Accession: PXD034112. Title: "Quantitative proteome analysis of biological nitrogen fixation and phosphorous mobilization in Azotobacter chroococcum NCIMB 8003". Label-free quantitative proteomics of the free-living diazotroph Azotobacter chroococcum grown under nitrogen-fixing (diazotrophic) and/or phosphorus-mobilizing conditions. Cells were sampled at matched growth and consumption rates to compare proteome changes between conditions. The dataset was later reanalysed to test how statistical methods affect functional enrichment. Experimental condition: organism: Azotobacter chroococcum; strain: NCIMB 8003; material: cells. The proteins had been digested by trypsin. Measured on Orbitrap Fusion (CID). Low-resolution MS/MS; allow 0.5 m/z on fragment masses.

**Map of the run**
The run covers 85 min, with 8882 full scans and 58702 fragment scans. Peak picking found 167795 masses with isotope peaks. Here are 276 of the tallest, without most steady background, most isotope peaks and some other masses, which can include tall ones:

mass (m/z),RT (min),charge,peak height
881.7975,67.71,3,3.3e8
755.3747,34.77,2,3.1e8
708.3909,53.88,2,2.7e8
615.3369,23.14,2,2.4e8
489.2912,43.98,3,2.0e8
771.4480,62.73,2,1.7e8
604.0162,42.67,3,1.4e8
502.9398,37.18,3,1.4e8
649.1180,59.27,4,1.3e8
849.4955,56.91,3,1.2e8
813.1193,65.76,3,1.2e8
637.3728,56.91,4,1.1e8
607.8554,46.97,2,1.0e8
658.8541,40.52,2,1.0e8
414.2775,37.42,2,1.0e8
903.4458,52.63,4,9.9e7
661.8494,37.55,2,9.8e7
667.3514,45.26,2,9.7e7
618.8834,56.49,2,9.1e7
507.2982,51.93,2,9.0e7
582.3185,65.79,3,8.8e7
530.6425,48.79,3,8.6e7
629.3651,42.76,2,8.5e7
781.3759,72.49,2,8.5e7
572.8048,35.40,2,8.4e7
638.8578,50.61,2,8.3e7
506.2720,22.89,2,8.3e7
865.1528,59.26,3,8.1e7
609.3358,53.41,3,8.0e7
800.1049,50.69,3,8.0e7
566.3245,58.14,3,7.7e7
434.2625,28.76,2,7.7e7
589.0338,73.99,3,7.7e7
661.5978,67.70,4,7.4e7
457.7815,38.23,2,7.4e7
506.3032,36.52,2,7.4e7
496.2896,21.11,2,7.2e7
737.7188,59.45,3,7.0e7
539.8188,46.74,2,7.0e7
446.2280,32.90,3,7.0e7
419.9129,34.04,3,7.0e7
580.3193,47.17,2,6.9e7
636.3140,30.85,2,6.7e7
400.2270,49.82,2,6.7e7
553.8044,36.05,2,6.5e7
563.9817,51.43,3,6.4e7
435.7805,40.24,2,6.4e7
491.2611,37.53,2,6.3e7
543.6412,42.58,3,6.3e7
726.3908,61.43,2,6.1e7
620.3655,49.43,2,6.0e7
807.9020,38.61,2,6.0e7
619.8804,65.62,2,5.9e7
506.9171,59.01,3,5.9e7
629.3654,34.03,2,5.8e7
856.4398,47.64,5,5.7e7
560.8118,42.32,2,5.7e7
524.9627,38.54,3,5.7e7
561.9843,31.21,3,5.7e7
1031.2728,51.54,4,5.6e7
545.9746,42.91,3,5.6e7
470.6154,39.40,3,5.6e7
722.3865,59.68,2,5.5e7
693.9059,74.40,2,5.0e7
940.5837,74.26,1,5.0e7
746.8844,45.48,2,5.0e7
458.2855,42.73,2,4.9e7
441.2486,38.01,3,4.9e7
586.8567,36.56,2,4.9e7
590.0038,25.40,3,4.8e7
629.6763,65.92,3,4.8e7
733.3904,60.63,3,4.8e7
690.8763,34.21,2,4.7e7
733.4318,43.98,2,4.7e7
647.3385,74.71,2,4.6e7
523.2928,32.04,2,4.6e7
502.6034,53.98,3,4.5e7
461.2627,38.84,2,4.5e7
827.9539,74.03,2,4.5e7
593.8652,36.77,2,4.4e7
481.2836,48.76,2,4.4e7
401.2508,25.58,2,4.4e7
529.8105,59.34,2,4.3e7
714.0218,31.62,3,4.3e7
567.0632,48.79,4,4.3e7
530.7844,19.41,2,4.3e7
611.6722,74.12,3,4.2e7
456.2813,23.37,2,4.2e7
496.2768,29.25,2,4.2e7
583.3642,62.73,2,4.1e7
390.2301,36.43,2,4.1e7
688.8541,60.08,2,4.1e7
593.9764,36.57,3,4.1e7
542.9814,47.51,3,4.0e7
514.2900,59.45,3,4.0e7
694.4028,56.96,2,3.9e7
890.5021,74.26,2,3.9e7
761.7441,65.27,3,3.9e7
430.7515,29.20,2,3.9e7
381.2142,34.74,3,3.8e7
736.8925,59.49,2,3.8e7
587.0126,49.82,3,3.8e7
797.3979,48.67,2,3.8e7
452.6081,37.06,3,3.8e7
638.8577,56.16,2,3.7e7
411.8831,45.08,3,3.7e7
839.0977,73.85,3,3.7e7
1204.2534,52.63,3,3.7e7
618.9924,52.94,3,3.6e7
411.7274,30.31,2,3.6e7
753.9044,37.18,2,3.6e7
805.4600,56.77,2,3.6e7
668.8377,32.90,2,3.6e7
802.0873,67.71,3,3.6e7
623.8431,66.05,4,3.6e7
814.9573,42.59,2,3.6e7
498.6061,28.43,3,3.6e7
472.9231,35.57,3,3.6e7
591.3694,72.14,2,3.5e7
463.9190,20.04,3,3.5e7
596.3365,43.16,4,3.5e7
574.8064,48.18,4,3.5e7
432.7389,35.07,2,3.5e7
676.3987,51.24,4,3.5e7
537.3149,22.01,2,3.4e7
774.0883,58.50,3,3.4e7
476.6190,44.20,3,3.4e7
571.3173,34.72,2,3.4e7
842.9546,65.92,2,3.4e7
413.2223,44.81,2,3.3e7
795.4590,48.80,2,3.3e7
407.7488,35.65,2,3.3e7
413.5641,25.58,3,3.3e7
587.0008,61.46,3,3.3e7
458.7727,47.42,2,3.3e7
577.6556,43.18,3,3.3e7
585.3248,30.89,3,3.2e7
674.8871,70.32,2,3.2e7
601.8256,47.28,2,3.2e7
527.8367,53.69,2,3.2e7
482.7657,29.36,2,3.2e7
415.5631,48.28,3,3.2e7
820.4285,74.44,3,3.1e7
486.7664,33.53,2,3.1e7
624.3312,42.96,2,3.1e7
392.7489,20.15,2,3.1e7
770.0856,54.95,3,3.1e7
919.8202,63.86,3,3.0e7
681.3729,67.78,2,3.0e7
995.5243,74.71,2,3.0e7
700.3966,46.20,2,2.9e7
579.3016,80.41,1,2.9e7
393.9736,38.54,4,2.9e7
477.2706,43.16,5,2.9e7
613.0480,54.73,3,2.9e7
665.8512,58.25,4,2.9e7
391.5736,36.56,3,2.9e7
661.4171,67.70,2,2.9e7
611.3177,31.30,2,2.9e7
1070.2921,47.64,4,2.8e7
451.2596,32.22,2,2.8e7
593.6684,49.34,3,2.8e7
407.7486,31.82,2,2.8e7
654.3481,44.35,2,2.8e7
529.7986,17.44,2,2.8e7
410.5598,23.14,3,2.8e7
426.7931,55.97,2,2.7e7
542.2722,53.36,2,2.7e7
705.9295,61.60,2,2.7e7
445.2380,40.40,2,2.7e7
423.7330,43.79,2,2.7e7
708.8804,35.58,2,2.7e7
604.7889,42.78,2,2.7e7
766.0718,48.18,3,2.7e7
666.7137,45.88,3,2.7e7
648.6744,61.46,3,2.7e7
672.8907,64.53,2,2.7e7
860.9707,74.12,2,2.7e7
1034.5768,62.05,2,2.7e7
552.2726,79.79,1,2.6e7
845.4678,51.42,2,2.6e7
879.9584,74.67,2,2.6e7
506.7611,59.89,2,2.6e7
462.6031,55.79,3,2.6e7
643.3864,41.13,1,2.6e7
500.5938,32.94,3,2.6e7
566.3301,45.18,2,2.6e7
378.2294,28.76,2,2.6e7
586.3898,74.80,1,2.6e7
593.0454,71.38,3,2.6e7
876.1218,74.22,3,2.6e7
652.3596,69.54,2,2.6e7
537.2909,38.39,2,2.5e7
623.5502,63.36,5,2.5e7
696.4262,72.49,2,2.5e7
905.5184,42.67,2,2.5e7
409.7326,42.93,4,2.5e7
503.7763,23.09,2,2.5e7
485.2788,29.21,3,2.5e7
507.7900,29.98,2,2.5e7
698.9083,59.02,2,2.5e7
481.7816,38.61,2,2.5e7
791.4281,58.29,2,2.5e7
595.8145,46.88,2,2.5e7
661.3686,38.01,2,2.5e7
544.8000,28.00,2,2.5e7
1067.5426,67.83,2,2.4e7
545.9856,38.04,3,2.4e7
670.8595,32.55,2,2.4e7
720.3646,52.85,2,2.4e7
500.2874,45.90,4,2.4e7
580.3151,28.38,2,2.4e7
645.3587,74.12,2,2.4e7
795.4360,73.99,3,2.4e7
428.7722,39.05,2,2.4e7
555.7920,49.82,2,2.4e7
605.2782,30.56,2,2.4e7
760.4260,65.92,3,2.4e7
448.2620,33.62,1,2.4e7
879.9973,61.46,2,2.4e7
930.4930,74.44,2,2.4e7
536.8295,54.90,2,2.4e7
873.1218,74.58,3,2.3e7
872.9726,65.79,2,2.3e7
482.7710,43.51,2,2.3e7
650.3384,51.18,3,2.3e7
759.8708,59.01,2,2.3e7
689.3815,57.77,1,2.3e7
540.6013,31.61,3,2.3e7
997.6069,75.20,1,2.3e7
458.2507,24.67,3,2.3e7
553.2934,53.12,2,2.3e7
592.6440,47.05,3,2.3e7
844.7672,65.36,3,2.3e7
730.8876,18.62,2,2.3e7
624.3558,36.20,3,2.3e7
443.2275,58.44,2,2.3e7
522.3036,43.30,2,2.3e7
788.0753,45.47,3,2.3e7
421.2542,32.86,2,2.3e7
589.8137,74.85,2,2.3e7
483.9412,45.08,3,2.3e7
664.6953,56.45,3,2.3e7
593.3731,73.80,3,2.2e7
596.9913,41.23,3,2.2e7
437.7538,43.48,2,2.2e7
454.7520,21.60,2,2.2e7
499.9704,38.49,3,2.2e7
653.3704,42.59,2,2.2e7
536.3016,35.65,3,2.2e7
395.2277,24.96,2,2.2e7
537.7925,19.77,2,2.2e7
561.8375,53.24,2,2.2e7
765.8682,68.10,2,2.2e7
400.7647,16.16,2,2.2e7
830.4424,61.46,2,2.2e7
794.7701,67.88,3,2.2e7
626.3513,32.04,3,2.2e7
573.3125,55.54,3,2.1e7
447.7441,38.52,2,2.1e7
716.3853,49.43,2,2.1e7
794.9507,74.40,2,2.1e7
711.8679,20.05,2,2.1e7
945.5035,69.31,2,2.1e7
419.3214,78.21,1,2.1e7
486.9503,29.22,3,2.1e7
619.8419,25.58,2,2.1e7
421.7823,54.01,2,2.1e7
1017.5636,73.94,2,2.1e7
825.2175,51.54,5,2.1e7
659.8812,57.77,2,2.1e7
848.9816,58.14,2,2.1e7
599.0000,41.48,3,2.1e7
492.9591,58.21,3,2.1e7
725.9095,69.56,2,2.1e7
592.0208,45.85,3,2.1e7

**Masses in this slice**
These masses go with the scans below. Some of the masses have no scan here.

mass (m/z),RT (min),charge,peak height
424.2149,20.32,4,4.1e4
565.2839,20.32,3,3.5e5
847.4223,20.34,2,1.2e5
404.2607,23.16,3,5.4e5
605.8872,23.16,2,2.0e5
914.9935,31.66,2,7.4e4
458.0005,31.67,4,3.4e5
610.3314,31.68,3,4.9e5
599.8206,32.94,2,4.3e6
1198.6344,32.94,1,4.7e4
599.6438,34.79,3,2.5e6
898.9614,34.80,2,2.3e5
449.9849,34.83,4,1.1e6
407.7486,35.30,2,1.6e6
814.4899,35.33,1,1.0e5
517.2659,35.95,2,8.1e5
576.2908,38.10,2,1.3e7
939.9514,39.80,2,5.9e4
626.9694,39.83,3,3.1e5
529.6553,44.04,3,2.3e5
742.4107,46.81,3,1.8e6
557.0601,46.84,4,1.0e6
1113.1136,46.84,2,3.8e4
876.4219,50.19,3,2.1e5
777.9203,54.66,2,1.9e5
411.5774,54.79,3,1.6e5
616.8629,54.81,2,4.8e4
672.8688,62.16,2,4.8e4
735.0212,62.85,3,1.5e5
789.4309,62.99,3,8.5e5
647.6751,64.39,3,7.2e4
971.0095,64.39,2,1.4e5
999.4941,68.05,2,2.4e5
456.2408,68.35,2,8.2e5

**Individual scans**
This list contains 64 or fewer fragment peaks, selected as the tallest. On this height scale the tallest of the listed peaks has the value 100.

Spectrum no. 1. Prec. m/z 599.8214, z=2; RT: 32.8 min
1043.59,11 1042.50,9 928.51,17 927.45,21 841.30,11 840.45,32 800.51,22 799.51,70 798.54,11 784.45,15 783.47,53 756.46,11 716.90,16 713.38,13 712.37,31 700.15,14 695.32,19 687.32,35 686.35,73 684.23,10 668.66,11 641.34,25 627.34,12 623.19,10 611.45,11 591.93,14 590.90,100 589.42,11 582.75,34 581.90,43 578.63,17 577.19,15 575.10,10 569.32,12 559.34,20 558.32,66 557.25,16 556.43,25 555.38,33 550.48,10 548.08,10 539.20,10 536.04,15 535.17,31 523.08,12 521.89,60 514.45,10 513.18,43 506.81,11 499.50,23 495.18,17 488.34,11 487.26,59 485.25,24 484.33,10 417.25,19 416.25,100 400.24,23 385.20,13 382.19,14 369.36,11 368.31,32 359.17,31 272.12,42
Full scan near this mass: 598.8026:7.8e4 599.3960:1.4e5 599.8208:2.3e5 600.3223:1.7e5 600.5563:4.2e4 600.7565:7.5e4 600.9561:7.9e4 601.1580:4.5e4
Ions assigned: 272.12: y2, 359.17: y3, 416.25: y4, 487.26: y5, 558.32: y6, 686.35: y7, 799.51: y8, 928.51: y9, 1042.50: y11, 521.89: y11^2+, 400.24: b5, 513.18: b6, 641.34: b7, 712.37: b8, 783.47: b9, 840.45: b10, 927.45: b11, 382.19: b5-H2O, 495.18: b6-H2O, 695.32: b8-NH3, 590.90: p-H2O^2+, 417.25: y4 iso1, 488.34: y5 iso1, 559.34: y6 iso1, 687.32: y7 iso1, 713.38: b8 iso1, 784.45: b9 iso1, 800.51: y8 iso1, 841.30: b10 iso1
Top hit: GVGGEIQAAGSPR, very strong

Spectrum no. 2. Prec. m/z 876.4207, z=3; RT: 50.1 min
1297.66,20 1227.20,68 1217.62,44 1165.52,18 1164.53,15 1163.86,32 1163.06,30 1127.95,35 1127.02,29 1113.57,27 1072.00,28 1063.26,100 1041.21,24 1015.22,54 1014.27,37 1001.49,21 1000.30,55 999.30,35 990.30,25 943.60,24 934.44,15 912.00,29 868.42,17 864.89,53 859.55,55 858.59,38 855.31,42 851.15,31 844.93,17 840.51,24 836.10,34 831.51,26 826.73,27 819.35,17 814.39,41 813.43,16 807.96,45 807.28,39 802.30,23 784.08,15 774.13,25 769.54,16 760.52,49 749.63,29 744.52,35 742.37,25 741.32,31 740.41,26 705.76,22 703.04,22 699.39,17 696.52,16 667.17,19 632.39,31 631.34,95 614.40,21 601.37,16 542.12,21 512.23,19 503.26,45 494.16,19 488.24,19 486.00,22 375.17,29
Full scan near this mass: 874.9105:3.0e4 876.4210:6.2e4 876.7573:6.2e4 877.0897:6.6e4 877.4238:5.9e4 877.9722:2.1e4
Ions assigned: 375.17: y3, 503.26: y4, 631.34: y5, 744.52: y6, 1001.49: y8, 1217.62: y10, 807.28: y14^2+, 1297.66: b12, 705.76: b13^2+, 749.63: b14^2+, 999.30: b18^2+, 1063.26: b19^2+, 1127.02: b20^2+, 1227.20: b22^2+, 1113.57: y9-NH3, 740.41: b14-H2O^2+, 632.39: y5 iso1
Top hit: IAHEQFGC[Carbamidomethyl]APGELSEEQLQQAER, very strong

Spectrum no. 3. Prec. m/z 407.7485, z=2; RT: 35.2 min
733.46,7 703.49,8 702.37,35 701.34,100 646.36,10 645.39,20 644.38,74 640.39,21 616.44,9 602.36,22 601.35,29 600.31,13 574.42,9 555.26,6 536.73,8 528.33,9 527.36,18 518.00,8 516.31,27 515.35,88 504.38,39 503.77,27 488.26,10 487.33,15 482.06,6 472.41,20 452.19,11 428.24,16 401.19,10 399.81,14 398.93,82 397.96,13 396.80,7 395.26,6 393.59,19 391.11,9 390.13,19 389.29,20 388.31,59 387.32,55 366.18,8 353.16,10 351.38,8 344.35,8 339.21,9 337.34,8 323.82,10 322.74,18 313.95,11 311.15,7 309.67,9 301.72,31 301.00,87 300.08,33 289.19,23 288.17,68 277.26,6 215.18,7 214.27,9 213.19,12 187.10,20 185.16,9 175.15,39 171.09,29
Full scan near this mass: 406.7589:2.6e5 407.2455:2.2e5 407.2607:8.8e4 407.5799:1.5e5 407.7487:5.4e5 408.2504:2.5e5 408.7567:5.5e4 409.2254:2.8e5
Ions assigned: 175.15: y1, 288.17: y2, 387.32: y3, 515.35: y4, 644.38: y5, 322.74: y5^2+, 701.34: y6, 351.38: y6^2+, 171.09: b2, 300.08: b3, 428.24: b4, 527.36: b5, 640.39: b6, 398.93: p-H2O^2+, 516.31: y4 iso1, 645.39: y5 iso1, 702.37: y6 iso1
Top hit: LGEQVLR, strong

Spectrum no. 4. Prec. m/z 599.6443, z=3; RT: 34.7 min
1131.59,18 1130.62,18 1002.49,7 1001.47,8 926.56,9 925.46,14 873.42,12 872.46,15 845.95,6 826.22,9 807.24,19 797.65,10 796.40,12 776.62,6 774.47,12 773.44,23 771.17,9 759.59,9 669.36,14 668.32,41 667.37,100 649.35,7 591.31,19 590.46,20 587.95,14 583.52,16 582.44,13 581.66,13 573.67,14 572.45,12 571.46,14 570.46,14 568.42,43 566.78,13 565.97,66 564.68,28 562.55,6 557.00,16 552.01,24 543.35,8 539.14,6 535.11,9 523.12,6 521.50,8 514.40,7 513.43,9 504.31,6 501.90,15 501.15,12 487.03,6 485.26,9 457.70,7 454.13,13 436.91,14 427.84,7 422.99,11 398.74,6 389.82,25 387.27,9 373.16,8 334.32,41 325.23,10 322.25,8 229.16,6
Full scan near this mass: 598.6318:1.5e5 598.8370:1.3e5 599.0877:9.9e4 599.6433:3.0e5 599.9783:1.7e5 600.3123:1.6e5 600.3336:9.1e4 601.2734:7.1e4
Ions assigned: 570.46: y5, 667.37: y6, 334.32: y6^2+, 796.40: y7, 398.74: y7^2+, 925.46: y8, 807.24: y14^2+, 773.44: b7, 387.27: b7^2+, 872.46: b8, 436.91: b8^2+, 1001.47: b9, 501.15: b9^2+, 1130.62: b10, 565.97: b10^2+, 826.22: b15^2+, 649.35: y6-H2O, 427.84: b8-H2O^2+, 557.00: b10-H2O^2+, 485.26: a5, 668.32: y6 iso1, 774.47: b7 iso1, 926.56: y8 iso1
Top hit: SPGDRFIVEEPGTQHK, very strong

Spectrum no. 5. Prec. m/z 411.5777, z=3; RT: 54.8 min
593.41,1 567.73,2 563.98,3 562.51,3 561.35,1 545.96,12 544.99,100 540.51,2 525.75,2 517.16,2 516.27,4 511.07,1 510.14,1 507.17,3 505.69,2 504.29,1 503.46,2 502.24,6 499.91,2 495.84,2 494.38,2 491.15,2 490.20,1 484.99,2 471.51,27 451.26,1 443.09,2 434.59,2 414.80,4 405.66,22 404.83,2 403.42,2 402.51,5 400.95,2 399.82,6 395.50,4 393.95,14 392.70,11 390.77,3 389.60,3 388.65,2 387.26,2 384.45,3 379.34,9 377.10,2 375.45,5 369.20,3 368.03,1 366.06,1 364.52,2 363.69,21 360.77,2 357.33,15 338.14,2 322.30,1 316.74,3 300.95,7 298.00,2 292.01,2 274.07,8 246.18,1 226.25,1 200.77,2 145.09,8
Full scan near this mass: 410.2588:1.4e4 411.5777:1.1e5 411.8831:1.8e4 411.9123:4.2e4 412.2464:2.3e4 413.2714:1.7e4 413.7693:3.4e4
Ions assigned: 375.45: y3, 300.95: y5^2+, 471.51: y8^2+, 544.99: y9^2+, 363.69: y9^3+, 392.70: y10^3+, 145.09: b2 or y2^2+
Top hit: GSFLDLPKSIR, strong

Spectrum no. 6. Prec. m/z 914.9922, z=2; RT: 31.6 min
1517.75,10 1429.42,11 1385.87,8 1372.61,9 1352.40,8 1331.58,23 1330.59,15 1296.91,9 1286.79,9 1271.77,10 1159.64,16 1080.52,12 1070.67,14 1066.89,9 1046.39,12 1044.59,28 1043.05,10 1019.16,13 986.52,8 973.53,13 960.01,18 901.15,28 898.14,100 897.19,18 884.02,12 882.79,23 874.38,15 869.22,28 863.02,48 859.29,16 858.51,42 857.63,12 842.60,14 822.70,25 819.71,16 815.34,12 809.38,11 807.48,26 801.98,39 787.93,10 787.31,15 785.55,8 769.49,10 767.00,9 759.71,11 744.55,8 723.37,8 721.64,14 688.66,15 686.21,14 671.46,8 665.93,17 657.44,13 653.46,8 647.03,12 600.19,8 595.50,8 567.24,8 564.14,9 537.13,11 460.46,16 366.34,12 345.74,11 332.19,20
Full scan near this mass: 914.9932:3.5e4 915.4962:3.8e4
Ions assigned: 332.19: y3, 460.46: y4, 787.31: y7, 973.53: y8, 1044.59: y9, 1159.64: y10, 1330.59: y12, 665.93: y12^2+, 723.37: y13^2+, 858.51: y16^2+, 785.55: b8, 671.46: y6-NH3, 366.34: b4-H2O, 595.50: b6-H2O, 653.46: b7-NH3
Top hit: IAKADNGDAWVEVKGQK, very strong

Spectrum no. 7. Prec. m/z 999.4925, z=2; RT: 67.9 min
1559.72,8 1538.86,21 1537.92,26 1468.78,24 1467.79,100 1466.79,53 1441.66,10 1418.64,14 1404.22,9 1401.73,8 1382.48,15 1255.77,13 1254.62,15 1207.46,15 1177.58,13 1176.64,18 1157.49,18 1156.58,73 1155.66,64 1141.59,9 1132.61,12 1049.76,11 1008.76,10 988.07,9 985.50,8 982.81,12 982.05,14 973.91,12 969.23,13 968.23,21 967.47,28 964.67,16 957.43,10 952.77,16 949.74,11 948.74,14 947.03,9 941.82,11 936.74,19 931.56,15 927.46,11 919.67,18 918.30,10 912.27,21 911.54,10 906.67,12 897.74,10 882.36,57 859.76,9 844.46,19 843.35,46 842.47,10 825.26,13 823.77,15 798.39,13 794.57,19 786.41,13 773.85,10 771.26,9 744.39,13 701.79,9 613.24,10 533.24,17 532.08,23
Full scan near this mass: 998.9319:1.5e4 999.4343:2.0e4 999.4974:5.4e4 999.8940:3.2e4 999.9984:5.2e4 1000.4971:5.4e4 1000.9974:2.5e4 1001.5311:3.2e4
Ions assigned: 794.57: y6, 957.43: y7, 1155.66: y9, 1254.62: y10, 1466.79: y12, 1537.92: y13, 532.08: b5, 744.39: b7, 843.35: b8, 1559.72: b14, 844.46: b8 iso1, 1255.77: y10 iso1, 1538.86: y13 iso1
Top hit: SPEM[Oxidation]APDVPTYIELTYR, strong

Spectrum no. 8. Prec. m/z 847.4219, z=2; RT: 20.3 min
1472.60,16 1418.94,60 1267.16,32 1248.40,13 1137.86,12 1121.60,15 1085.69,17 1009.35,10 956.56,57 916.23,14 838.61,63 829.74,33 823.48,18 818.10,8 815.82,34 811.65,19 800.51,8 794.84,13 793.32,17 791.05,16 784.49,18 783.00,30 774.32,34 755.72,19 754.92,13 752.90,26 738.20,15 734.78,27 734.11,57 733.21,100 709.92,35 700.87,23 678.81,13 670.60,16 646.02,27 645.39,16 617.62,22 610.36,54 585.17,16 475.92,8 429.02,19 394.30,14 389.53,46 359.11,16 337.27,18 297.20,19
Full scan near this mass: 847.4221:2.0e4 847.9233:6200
Ions assigned: 389.53: y3, 1137.86: y9, 754.92: y12^2+, 956.56: b8, 1085.69: b9, 1418.94: b12, 709.92: b12^2+, 823.48: b7-H2O, 838.61: p-H2O^2+
Top hit: ANNEQKRDEGYIEK, very strong

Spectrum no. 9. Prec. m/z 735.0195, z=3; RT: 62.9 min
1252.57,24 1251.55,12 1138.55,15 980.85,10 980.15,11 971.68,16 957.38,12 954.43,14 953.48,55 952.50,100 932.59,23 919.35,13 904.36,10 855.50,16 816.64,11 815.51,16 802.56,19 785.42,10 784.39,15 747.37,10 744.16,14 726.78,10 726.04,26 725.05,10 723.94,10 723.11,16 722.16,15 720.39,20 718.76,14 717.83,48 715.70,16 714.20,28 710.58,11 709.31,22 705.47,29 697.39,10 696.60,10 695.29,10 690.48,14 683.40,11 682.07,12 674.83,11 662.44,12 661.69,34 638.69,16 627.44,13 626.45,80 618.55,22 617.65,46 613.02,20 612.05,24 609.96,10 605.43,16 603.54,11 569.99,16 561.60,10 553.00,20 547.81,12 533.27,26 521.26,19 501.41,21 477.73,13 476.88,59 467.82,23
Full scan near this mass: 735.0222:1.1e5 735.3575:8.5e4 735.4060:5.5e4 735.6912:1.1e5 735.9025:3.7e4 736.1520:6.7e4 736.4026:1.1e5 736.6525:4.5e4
Ions assigned: 697.39: y5, 784.39: y6, 855.50: y7, 952.50: y8, 476.88: y8^2+, 533.27: y9^2+, 661.69: y11^2+, 705.47: y12^2+, 971.68: y16^2+, 1138.55: b9, 569.99: b9^2+, 1251.55: b10, 626.45: b10^2+, 674.83: b11^2+, 710.58: b12^2+, 617.65: b10-H2O^2+ or b10-NH3^2+, 953.48: y8 iso1
Top hit: FNFDNRSWALPASETEYR, strong

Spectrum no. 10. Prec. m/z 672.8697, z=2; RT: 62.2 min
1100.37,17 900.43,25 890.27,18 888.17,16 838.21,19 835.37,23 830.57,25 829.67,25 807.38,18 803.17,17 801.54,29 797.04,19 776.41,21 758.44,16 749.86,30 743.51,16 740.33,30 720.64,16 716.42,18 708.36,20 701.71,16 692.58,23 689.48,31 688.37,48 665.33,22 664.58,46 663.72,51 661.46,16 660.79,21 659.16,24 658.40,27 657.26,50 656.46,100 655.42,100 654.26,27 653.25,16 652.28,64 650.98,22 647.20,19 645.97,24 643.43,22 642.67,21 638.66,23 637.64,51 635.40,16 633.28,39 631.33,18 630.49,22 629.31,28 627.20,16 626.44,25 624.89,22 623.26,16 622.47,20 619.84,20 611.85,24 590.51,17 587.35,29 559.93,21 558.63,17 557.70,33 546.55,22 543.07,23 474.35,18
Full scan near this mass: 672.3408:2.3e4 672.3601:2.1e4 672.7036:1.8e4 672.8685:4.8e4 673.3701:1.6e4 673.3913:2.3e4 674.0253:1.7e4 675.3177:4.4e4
Ions assigned: 474.35: y4, 587.35: y5, 688.37: y6, 801.54: y7, 758.44: b7, 740.33: b7-H2O, 663.72: p-H2O^2+
Top hit: LDIDSLTLNNAR, strong

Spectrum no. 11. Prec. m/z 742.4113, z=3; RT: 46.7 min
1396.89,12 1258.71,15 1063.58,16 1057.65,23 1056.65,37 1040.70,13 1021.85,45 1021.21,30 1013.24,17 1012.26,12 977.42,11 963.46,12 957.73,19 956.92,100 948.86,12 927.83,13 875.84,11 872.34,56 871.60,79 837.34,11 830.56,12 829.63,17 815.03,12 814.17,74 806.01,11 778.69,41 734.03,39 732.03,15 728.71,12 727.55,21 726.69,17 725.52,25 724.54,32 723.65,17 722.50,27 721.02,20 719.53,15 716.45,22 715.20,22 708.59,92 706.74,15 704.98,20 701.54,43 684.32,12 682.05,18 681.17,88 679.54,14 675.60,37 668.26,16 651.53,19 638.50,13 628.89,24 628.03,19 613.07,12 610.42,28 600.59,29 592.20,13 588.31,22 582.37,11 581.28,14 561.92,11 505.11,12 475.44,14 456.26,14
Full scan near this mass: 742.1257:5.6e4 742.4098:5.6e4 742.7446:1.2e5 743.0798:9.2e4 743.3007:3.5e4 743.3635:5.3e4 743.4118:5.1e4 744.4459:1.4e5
Ions assigned: 475.44: y4, 588.31: y5, 716.45: y6, 829.63: y7, 778.69: y14^2+, 814.17: y15^2+, 871.60: y16^2+, 956.92: y18^2+, 1021.21: y19^2+, 681.17: y19^3+, 1056.65: y20^2+, 704.98: y20^3+, 875.84: b17^2+, 581.28: b6-H2O or y16^3+, 830.56: y7 iso1
Top hit: IAEGLDAAGRAQQDLKLAQEK, very strong

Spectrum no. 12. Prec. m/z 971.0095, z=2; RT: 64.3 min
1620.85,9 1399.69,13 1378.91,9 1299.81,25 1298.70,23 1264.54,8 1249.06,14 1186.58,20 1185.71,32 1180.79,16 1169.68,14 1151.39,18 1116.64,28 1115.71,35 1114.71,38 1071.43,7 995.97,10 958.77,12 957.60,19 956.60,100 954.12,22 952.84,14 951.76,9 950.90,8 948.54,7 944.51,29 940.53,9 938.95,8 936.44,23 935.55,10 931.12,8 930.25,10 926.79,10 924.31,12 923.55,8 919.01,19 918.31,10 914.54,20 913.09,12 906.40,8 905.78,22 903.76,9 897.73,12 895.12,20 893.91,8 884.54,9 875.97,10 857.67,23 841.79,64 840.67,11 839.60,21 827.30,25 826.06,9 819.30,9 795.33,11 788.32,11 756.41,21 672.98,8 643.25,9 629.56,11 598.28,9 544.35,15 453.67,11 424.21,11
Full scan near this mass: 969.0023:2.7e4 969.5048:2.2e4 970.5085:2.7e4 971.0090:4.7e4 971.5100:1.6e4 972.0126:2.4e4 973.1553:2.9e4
Ions assigned: 544.35: y5, 956.60: y9, 1114.71: y11, 1185.71: y12, 1298.70: y13, 935.55: y19^2+, 643.25: b7, 756.41: b8, 827.30: b9, 884.54: b10, 1620.85: b18-H2O, 957.60: y9 iso1, 1186.58: y12 iso1
Top hit: ADEAGAQLAGTPAMIGALQR, strong

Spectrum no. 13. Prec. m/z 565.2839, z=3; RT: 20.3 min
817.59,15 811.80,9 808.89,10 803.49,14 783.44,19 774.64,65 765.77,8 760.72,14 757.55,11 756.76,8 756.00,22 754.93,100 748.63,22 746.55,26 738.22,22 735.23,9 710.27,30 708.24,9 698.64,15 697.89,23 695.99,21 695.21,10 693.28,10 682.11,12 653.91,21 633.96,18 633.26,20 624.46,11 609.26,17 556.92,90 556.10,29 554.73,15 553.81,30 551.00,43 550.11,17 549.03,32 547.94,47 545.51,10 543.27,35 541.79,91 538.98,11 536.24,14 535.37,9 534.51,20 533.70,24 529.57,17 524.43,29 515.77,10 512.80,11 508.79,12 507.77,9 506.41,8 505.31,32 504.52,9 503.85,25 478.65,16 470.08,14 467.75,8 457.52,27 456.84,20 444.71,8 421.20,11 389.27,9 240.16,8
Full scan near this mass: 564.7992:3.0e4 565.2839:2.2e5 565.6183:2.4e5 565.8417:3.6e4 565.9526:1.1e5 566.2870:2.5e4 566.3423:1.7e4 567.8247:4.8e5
The same neutral mass as scan 8, at another charge and at about the same time. Shared peaks include scan 8's b12^2+, y3 and y12^2+.
Ions assigned: 389.27: y3, 609.26: y5, 738.22: y6, 505.31: y8^2+, 633.26: y10^2+, 697.89: y11^2+, 754.93: y12^2+, 811.80: y13^2+, 541.79: y13^3+, 421.20: b7^2+, 478.65: b8^2+, 543.27: b9^2+, 710.27: b12^2+, 774.64: b13^2+, 467.75: b12-H2O^3+
Top hit: ANNEQKRDEGYIEK, very strong

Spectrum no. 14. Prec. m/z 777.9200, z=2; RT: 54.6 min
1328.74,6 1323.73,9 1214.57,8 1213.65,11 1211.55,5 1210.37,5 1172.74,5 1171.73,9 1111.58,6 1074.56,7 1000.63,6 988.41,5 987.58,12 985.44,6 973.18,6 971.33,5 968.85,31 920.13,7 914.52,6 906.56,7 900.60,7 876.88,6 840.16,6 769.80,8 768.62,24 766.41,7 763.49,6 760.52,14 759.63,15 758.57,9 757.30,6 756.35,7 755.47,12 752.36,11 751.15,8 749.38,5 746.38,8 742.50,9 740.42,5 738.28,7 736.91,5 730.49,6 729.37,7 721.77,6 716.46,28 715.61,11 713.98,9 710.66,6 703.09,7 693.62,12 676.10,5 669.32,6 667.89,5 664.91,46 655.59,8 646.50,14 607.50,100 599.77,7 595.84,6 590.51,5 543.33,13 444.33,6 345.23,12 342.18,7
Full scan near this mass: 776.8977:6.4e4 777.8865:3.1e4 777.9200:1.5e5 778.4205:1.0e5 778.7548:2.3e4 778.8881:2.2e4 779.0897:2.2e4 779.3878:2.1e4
Ions assigned: 345.23: y3, 444.33: y4, 543.33: y5, 715.61: y7, 900.60: y9, 987.58: y10, 1213.65: y12, 607.50: y12^2+, 1328.74: y13, 664.91: y13^2+, 342.18: b3, 1111.58: b11, 1323.73: b13, 766.41: b7-NH3, 755.47: y8-NH3 or a7, 988.41: y10 iso1, 1214.57: y12 iso1
Top hit: LLDPESQGGDVVIGR, very strong

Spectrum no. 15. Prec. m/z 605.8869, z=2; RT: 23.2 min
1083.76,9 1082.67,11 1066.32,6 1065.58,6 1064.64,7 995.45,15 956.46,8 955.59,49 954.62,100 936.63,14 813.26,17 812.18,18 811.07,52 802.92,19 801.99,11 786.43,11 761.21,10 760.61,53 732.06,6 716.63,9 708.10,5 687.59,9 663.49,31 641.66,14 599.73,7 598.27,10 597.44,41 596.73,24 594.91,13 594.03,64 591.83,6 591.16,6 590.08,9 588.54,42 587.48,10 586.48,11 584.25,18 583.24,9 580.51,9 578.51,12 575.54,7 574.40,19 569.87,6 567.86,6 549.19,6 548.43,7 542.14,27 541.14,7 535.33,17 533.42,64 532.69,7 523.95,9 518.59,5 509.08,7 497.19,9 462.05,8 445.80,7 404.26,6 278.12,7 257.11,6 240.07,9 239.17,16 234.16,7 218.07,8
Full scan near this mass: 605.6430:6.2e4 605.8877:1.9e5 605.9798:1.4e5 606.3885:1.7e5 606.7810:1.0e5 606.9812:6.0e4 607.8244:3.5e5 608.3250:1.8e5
Ions assigned: 574.40: y5, 687.59: y6, 786.43: y7, 954.62: y9, 1082.67: y10, 542.14: y10^2+, 257.11: b2, 936.63: b9, 239.17: b2-H2O, 596.73: p-H2O^2+, 575.54: y5 iso1, 955.59: y9 iso1, 1083.76: y10 iso1
Top hit: KQPAVIAEVKK, very strong

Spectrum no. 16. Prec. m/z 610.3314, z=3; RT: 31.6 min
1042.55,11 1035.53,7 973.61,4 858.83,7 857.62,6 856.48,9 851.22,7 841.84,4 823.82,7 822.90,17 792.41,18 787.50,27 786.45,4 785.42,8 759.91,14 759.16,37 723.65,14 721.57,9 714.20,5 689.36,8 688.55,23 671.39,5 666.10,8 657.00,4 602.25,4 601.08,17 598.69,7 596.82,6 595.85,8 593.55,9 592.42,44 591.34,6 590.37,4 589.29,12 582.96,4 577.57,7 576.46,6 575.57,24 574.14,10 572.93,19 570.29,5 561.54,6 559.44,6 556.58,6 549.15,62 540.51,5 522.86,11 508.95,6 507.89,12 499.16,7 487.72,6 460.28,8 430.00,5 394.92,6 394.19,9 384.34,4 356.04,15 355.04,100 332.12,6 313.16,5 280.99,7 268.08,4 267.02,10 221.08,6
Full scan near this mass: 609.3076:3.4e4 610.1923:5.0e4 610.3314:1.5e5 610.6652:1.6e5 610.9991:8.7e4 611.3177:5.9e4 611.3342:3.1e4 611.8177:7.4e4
The same neutral mass as scan 6, at another charge and at about the same time. Shared peaks include that scan's b8, y4, y7, y8, y12^2+ and y13^2+.
Ions assigned: 460.28: y4, 559.44: y5, 688.55: y6, 787.50: y7, 394.19: y7^2+, 973.61: y8, 522.86: y9^2+, 666.10: y12^2+, 723.65: y13^2+, 759.16: y14^2+, 822.90: y15^2+, 549.15: y15^3+, 572.93: y16^3+, 384.34: b4, 785.42: b8, 856.48: b9, 1042.55: b10, 671.39: y6-NH3, 689.36: y6 iso1, 786.45: b8 iso1, 857.62: b9 iso1
Top hit: IAKADNGDAWVEVKGQK, very strong

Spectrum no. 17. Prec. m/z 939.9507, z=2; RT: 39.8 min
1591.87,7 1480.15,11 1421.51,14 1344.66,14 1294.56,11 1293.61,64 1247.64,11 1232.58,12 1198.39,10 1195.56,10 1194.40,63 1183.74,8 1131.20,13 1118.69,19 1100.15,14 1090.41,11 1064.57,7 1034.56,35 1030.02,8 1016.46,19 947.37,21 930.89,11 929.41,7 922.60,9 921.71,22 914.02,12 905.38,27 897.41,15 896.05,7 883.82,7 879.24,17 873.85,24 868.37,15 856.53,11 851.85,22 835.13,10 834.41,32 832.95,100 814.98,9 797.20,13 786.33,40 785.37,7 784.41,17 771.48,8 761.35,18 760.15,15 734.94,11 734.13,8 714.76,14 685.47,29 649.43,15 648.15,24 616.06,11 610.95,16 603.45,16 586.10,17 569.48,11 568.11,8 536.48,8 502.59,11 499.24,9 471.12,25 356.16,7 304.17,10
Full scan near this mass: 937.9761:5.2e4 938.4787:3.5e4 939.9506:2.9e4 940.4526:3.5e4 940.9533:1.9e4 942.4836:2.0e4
Ions assigned: 304.17: y2, 648.15: y5, 761.35: y6, 947.37: y8, 1034.56: y9, 1194.40: y10, 1293.61: y11, 1421.51: y12, 832.95: y14^2+, 586.10: b5, 685.47: b6, 1344.66: b12, 929.41: y8-H2O, 1016.46: y9-H2O, 568.11: b5-H2O, 930.89: p-H2O^2+, 1195.56: y10 iso1, 1294.56: y11 iso1
Top hit: VDDKQVC[Carbamidomethyl]SGEIIC[Carbamidomethyl]AER, very strong

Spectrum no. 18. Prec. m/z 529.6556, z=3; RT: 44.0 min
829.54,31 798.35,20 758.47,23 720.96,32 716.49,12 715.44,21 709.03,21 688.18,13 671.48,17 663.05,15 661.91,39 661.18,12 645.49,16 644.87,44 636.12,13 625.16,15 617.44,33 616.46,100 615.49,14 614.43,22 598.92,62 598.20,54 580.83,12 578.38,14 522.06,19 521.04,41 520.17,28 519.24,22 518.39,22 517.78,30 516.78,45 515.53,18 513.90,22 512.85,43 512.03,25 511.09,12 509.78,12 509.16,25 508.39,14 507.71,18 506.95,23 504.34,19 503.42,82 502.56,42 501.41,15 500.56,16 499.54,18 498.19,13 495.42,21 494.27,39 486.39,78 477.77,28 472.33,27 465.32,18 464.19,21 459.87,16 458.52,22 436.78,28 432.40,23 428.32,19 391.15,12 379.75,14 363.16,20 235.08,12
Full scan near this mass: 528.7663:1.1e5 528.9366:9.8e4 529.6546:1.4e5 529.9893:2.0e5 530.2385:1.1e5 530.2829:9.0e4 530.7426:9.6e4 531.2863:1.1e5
Ions assigned: 432.40: y4, 503.42: y5, 616.46: y6, 715.44: y7, 829.54: y8, 758.47: b7, 379.75: b7^2+, 436.78: b8^2+, 486.39: b9^2+, 578.38: b11^2+, 636.12: b12^2+, 671.48: b13^2+, 720.96: b14^2+, 504.34: y5 iso1, 617.44: y6 iso1, 716.49: y7 iso1
Top hit: KKMLTGVNVLADAVK, very strong

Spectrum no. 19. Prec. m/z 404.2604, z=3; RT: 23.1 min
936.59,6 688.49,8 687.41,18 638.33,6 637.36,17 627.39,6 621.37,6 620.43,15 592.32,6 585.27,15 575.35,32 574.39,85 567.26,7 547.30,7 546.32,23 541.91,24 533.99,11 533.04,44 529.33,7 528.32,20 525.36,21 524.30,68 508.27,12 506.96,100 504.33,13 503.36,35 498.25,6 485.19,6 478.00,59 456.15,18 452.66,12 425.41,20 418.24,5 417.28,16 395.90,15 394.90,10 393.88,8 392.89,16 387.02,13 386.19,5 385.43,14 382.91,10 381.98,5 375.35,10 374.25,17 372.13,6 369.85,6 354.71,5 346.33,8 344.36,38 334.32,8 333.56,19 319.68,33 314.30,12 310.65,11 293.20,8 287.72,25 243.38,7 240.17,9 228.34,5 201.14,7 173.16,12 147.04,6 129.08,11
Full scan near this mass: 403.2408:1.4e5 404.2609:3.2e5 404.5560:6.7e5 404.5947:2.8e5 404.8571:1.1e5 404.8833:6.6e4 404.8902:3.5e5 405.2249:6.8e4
The same neutral mass as scan 15, in a different charge state and at about the same time. Recurring here: that scan's y5, y6 and y10^2+.
Ions assigned: 147.04: y1, 374.25: y3, 503.36: y4, 574.39: y5, 287.72: y5^2+, 687.41: y6, 344.36: y6^2+, 478.00: y9^2+, 541.91: y10^2+, 524.30: b5, 637.36: b6, 319.68: b6^2+, 354.71: b7^2+, 533.04: b10^2+, 485.19: y4-H2O, 240.17: b2-NH3, 129.08: y1-H2O or b2^2+, 310.65: b6-NH3^2+ or b6-H2O^2+, 504.33: y4 iso1, 525.36: b5 iso1, 575.35: y5 iso1, 638.33: b6 iso1, 688.49: y6 iso1
Top hit: KQPAVIAEVKK, very strong

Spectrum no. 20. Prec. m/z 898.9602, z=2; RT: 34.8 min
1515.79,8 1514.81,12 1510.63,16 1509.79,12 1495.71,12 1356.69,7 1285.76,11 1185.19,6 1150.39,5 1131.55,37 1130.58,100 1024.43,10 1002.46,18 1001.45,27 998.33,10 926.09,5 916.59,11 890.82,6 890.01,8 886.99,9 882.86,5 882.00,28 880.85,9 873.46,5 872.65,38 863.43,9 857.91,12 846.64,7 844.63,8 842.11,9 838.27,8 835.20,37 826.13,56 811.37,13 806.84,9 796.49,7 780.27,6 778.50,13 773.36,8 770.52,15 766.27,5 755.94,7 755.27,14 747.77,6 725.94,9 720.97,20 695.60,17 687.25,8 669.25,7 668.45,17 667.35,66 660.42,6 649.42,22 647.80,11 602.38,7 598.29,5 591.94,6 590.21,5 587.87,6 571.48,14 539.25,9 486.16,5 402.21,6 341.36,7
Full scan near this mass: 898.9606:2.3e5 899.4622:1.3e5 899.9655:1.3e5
The same neutral mass as scan 4, at another charge and at about the same time. Shared peaks include that scan's b7, b8, b9, b10, b15^2+, y6, y7 and y14^2+.
Ions assigned: 667.35: y6, 796.49: y7, 1024.43: y9, 720.97: y12^2+, 806.84: y14^2+, 660.42: b6, 773.36: b7, 872.65: b8, 1001.45: b9, 1130.58: b10, 826.13: b15^2+, 649.42: y6-H2O, 755.27: b7-H2O, 1495.71: b14-H2O, 778.50: y13^2+ or y7-H2O, 890.01: p-H2O^2+, 668.45: y6 iso1, 873.46: b8 iso1, 1002.46: b9 iso1, 1131.55: b10 iso1
Top hit: SPGDRFIVEEPGTQHK, very strong

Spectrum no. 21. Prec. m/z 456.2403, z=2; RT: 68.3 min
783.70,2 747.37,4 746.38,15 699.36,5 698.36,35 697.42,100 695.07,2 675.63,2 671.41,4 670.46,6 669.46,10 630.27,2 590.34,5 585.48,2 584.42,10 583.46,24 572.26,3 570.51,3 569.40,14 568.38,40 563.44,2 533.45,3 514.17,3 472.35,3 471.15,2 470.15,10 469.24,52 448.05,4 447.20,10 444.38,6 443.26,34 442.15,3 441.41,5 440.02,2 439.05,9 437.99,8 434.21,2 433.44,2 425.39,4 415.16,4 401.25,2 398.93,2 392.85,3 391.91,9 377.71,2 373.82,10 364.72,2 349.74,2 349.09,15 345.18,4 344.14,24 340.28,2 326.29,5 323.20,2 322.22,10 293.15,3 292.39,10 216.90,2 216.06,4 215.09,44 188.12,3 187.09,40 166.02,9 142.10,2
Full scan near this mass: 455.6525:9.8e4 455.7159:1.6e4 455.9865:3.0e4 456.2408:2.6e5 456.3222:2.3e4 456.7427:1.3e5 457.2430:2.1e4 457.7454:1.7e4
Ions assigned: 166.02: y1, 322.22: y2, 469.24: y3, 568.38: y4, 697.42: y5, 349.09: y5^2+, 215.09: b2, 344.14: b3, 443.26: b4, 590.34: b5, 746.38: b6, 373.82: b6^2+, 572.26: b5-H2O, 187.09: a2, 447.20: p-H2O^2+, 444.38: b4 iso1, 470.15: y3 iso1, 569.40: y4 iso1, 698.36: y5 iso1, 747.37: b6 iso1
Top hit: DVEVFRF, very strong

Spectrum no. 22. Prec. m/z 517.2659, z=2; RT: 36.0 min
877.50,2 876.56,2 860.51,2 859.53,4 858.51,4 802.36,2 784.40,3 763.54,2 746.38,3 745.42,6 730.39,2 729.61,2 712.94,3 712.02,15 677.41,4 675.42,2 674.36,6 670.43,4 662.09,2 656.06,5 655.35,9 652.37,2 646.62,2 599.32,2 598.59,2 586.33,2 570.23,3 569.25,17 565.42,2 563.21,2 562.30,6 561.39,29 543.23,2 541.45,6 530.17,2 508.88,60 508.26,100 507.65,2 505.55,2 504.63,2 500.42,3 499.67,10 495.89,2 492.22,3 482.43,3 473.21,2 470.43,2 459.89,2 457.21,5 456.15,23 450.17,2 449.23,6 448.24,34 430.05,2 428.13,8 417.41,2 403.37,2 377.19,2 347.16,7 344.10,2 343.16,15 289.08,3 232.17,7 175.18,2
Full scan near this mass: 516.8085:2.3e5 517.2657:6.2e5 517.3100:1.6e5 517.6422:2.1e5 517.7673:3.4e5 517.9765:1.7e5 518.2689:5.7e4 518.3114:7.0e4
Ions assigned: 175.18: y1, 232.17: y2, 347.16: y3, 448.24: y4, 561.39: y5, 674.36: y6, 745.42: y7, 289.08: b2, 473.21: b4, 586.33: b5, 802.36: b7, 859.53: b8, 343.16: b3-NH3, 456.15: b4-NH3, 569.25: b5-NH3, 670.43: b6-NH3, 784.40: b7-H2O, 508.26: p-H2O^2+, 449.23: y4 iso1, 457.21: b4-NH3 iso1, 562.30: y5 iso1, 570.23: b5-NH3 iso1, 675.42: y6 iso1, 746.38: y7 iso1, 860.51: b8 iso1
Top hit: QC[Carbamidomethyl]ALLTDGR, very strong

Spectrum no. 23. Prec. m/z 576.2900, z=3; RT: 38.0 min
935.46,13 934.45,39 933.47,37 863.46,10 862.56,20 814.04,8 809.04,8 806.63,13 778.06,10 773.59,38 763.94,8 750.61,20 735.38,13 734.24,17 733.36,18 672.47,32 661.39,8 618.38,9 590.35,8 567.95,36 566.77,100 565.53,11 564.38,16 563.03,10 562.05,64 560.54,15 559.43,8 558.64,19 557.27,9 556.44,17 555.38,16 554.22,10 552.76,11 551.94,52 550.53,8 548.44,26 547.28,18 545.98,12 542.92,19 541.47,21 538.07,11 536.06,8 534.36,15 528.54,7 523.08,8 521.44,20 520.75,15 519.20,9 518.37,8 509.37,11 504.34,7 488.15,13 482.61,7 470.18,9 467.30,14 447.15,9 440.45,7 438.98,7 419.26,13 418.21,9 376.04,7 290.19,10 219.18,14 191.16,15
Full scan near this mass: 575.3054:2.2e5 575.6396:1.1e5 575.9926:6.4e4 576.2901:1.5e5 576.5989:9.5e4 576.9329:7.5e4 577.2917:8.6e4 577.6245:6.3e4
Ions assigned: -
Top hit: not identified

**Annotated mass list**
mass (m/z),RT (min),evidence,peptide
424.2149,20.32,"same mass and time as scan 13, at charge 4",ANNEQKRDEGYIEK
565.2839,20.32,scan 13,ANNEQKRDEGYIEK
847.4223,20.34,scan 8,ANNEQKRDEGYIEK
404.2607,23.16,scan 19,KQPAVIAEVKK
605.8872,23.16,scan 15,KQPAVIAEVKK
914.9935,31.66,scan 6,IAKADNGDAWVEVKGQK
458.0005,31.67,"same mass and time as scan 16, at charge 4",IAKADNGDAWVEVKGQK
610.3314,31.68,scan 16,IAKADNGDAWVEVKGQK
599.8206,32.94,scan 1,GVGGEIQAAGSPR
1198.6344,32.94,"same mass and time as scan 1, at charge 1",GVGGEIQAAGSPR
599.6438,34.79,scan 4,SPGDRFIVEEPGTQHK
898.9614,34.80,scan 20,SPGDRFIVEEPGTQHK
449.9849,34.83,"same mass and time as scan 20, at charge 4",SPGDRFIVEEPGTQHK
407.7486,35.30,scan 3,LGEQVLR
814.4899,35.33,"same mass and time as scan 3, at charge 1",LGEQVLR
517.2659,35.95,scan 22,QC[Carbamidomethyl]ALLTDGR
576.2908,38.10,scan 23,no label
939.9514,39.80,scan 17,VDDKQVC[Carbamidomethyl]SGEIIC[Carbamidomethyl]AER
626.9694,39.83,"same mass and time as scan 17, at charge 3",VDDKQVC[Carbamidomethyl]SGEIIC[Carbamidomethyl]AER
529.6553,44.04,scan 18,KKMLTGVNVLADAVK
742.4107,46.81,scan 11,IAEGLDAAGRAQQDLKLAQEK
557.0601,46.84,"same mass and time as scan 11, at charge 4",IAEGLDAAGRAQQDLKLAQEK
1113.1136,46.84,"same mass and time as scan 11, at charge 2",IAEGLDAAGRAQQDLKLAQEK
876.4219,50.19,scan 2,IAHEQFGC[Carbamidomethyl]APGELSEEQLQQAER
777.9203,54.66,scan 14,LLDPESQGGDVVIGR
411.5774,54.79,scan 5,GSFLDLPKSIR
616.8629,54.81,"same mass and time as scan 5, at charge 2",GSFLDLPKSIR
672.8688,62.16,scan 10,LDIDSLTLNNAR
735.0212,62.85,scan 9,FNFDNRSWALPASETEYR
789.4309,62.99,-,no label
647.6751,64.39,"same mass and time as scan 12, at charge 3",ADEAGAQLAGTPAMIGALQR
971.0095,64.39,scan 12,ADEAGAQLAGTPAMIGALQR
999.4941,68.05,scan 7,SPEM[Oxidation]APDVPTYIELTYR
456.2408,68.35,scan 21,DVEVFRF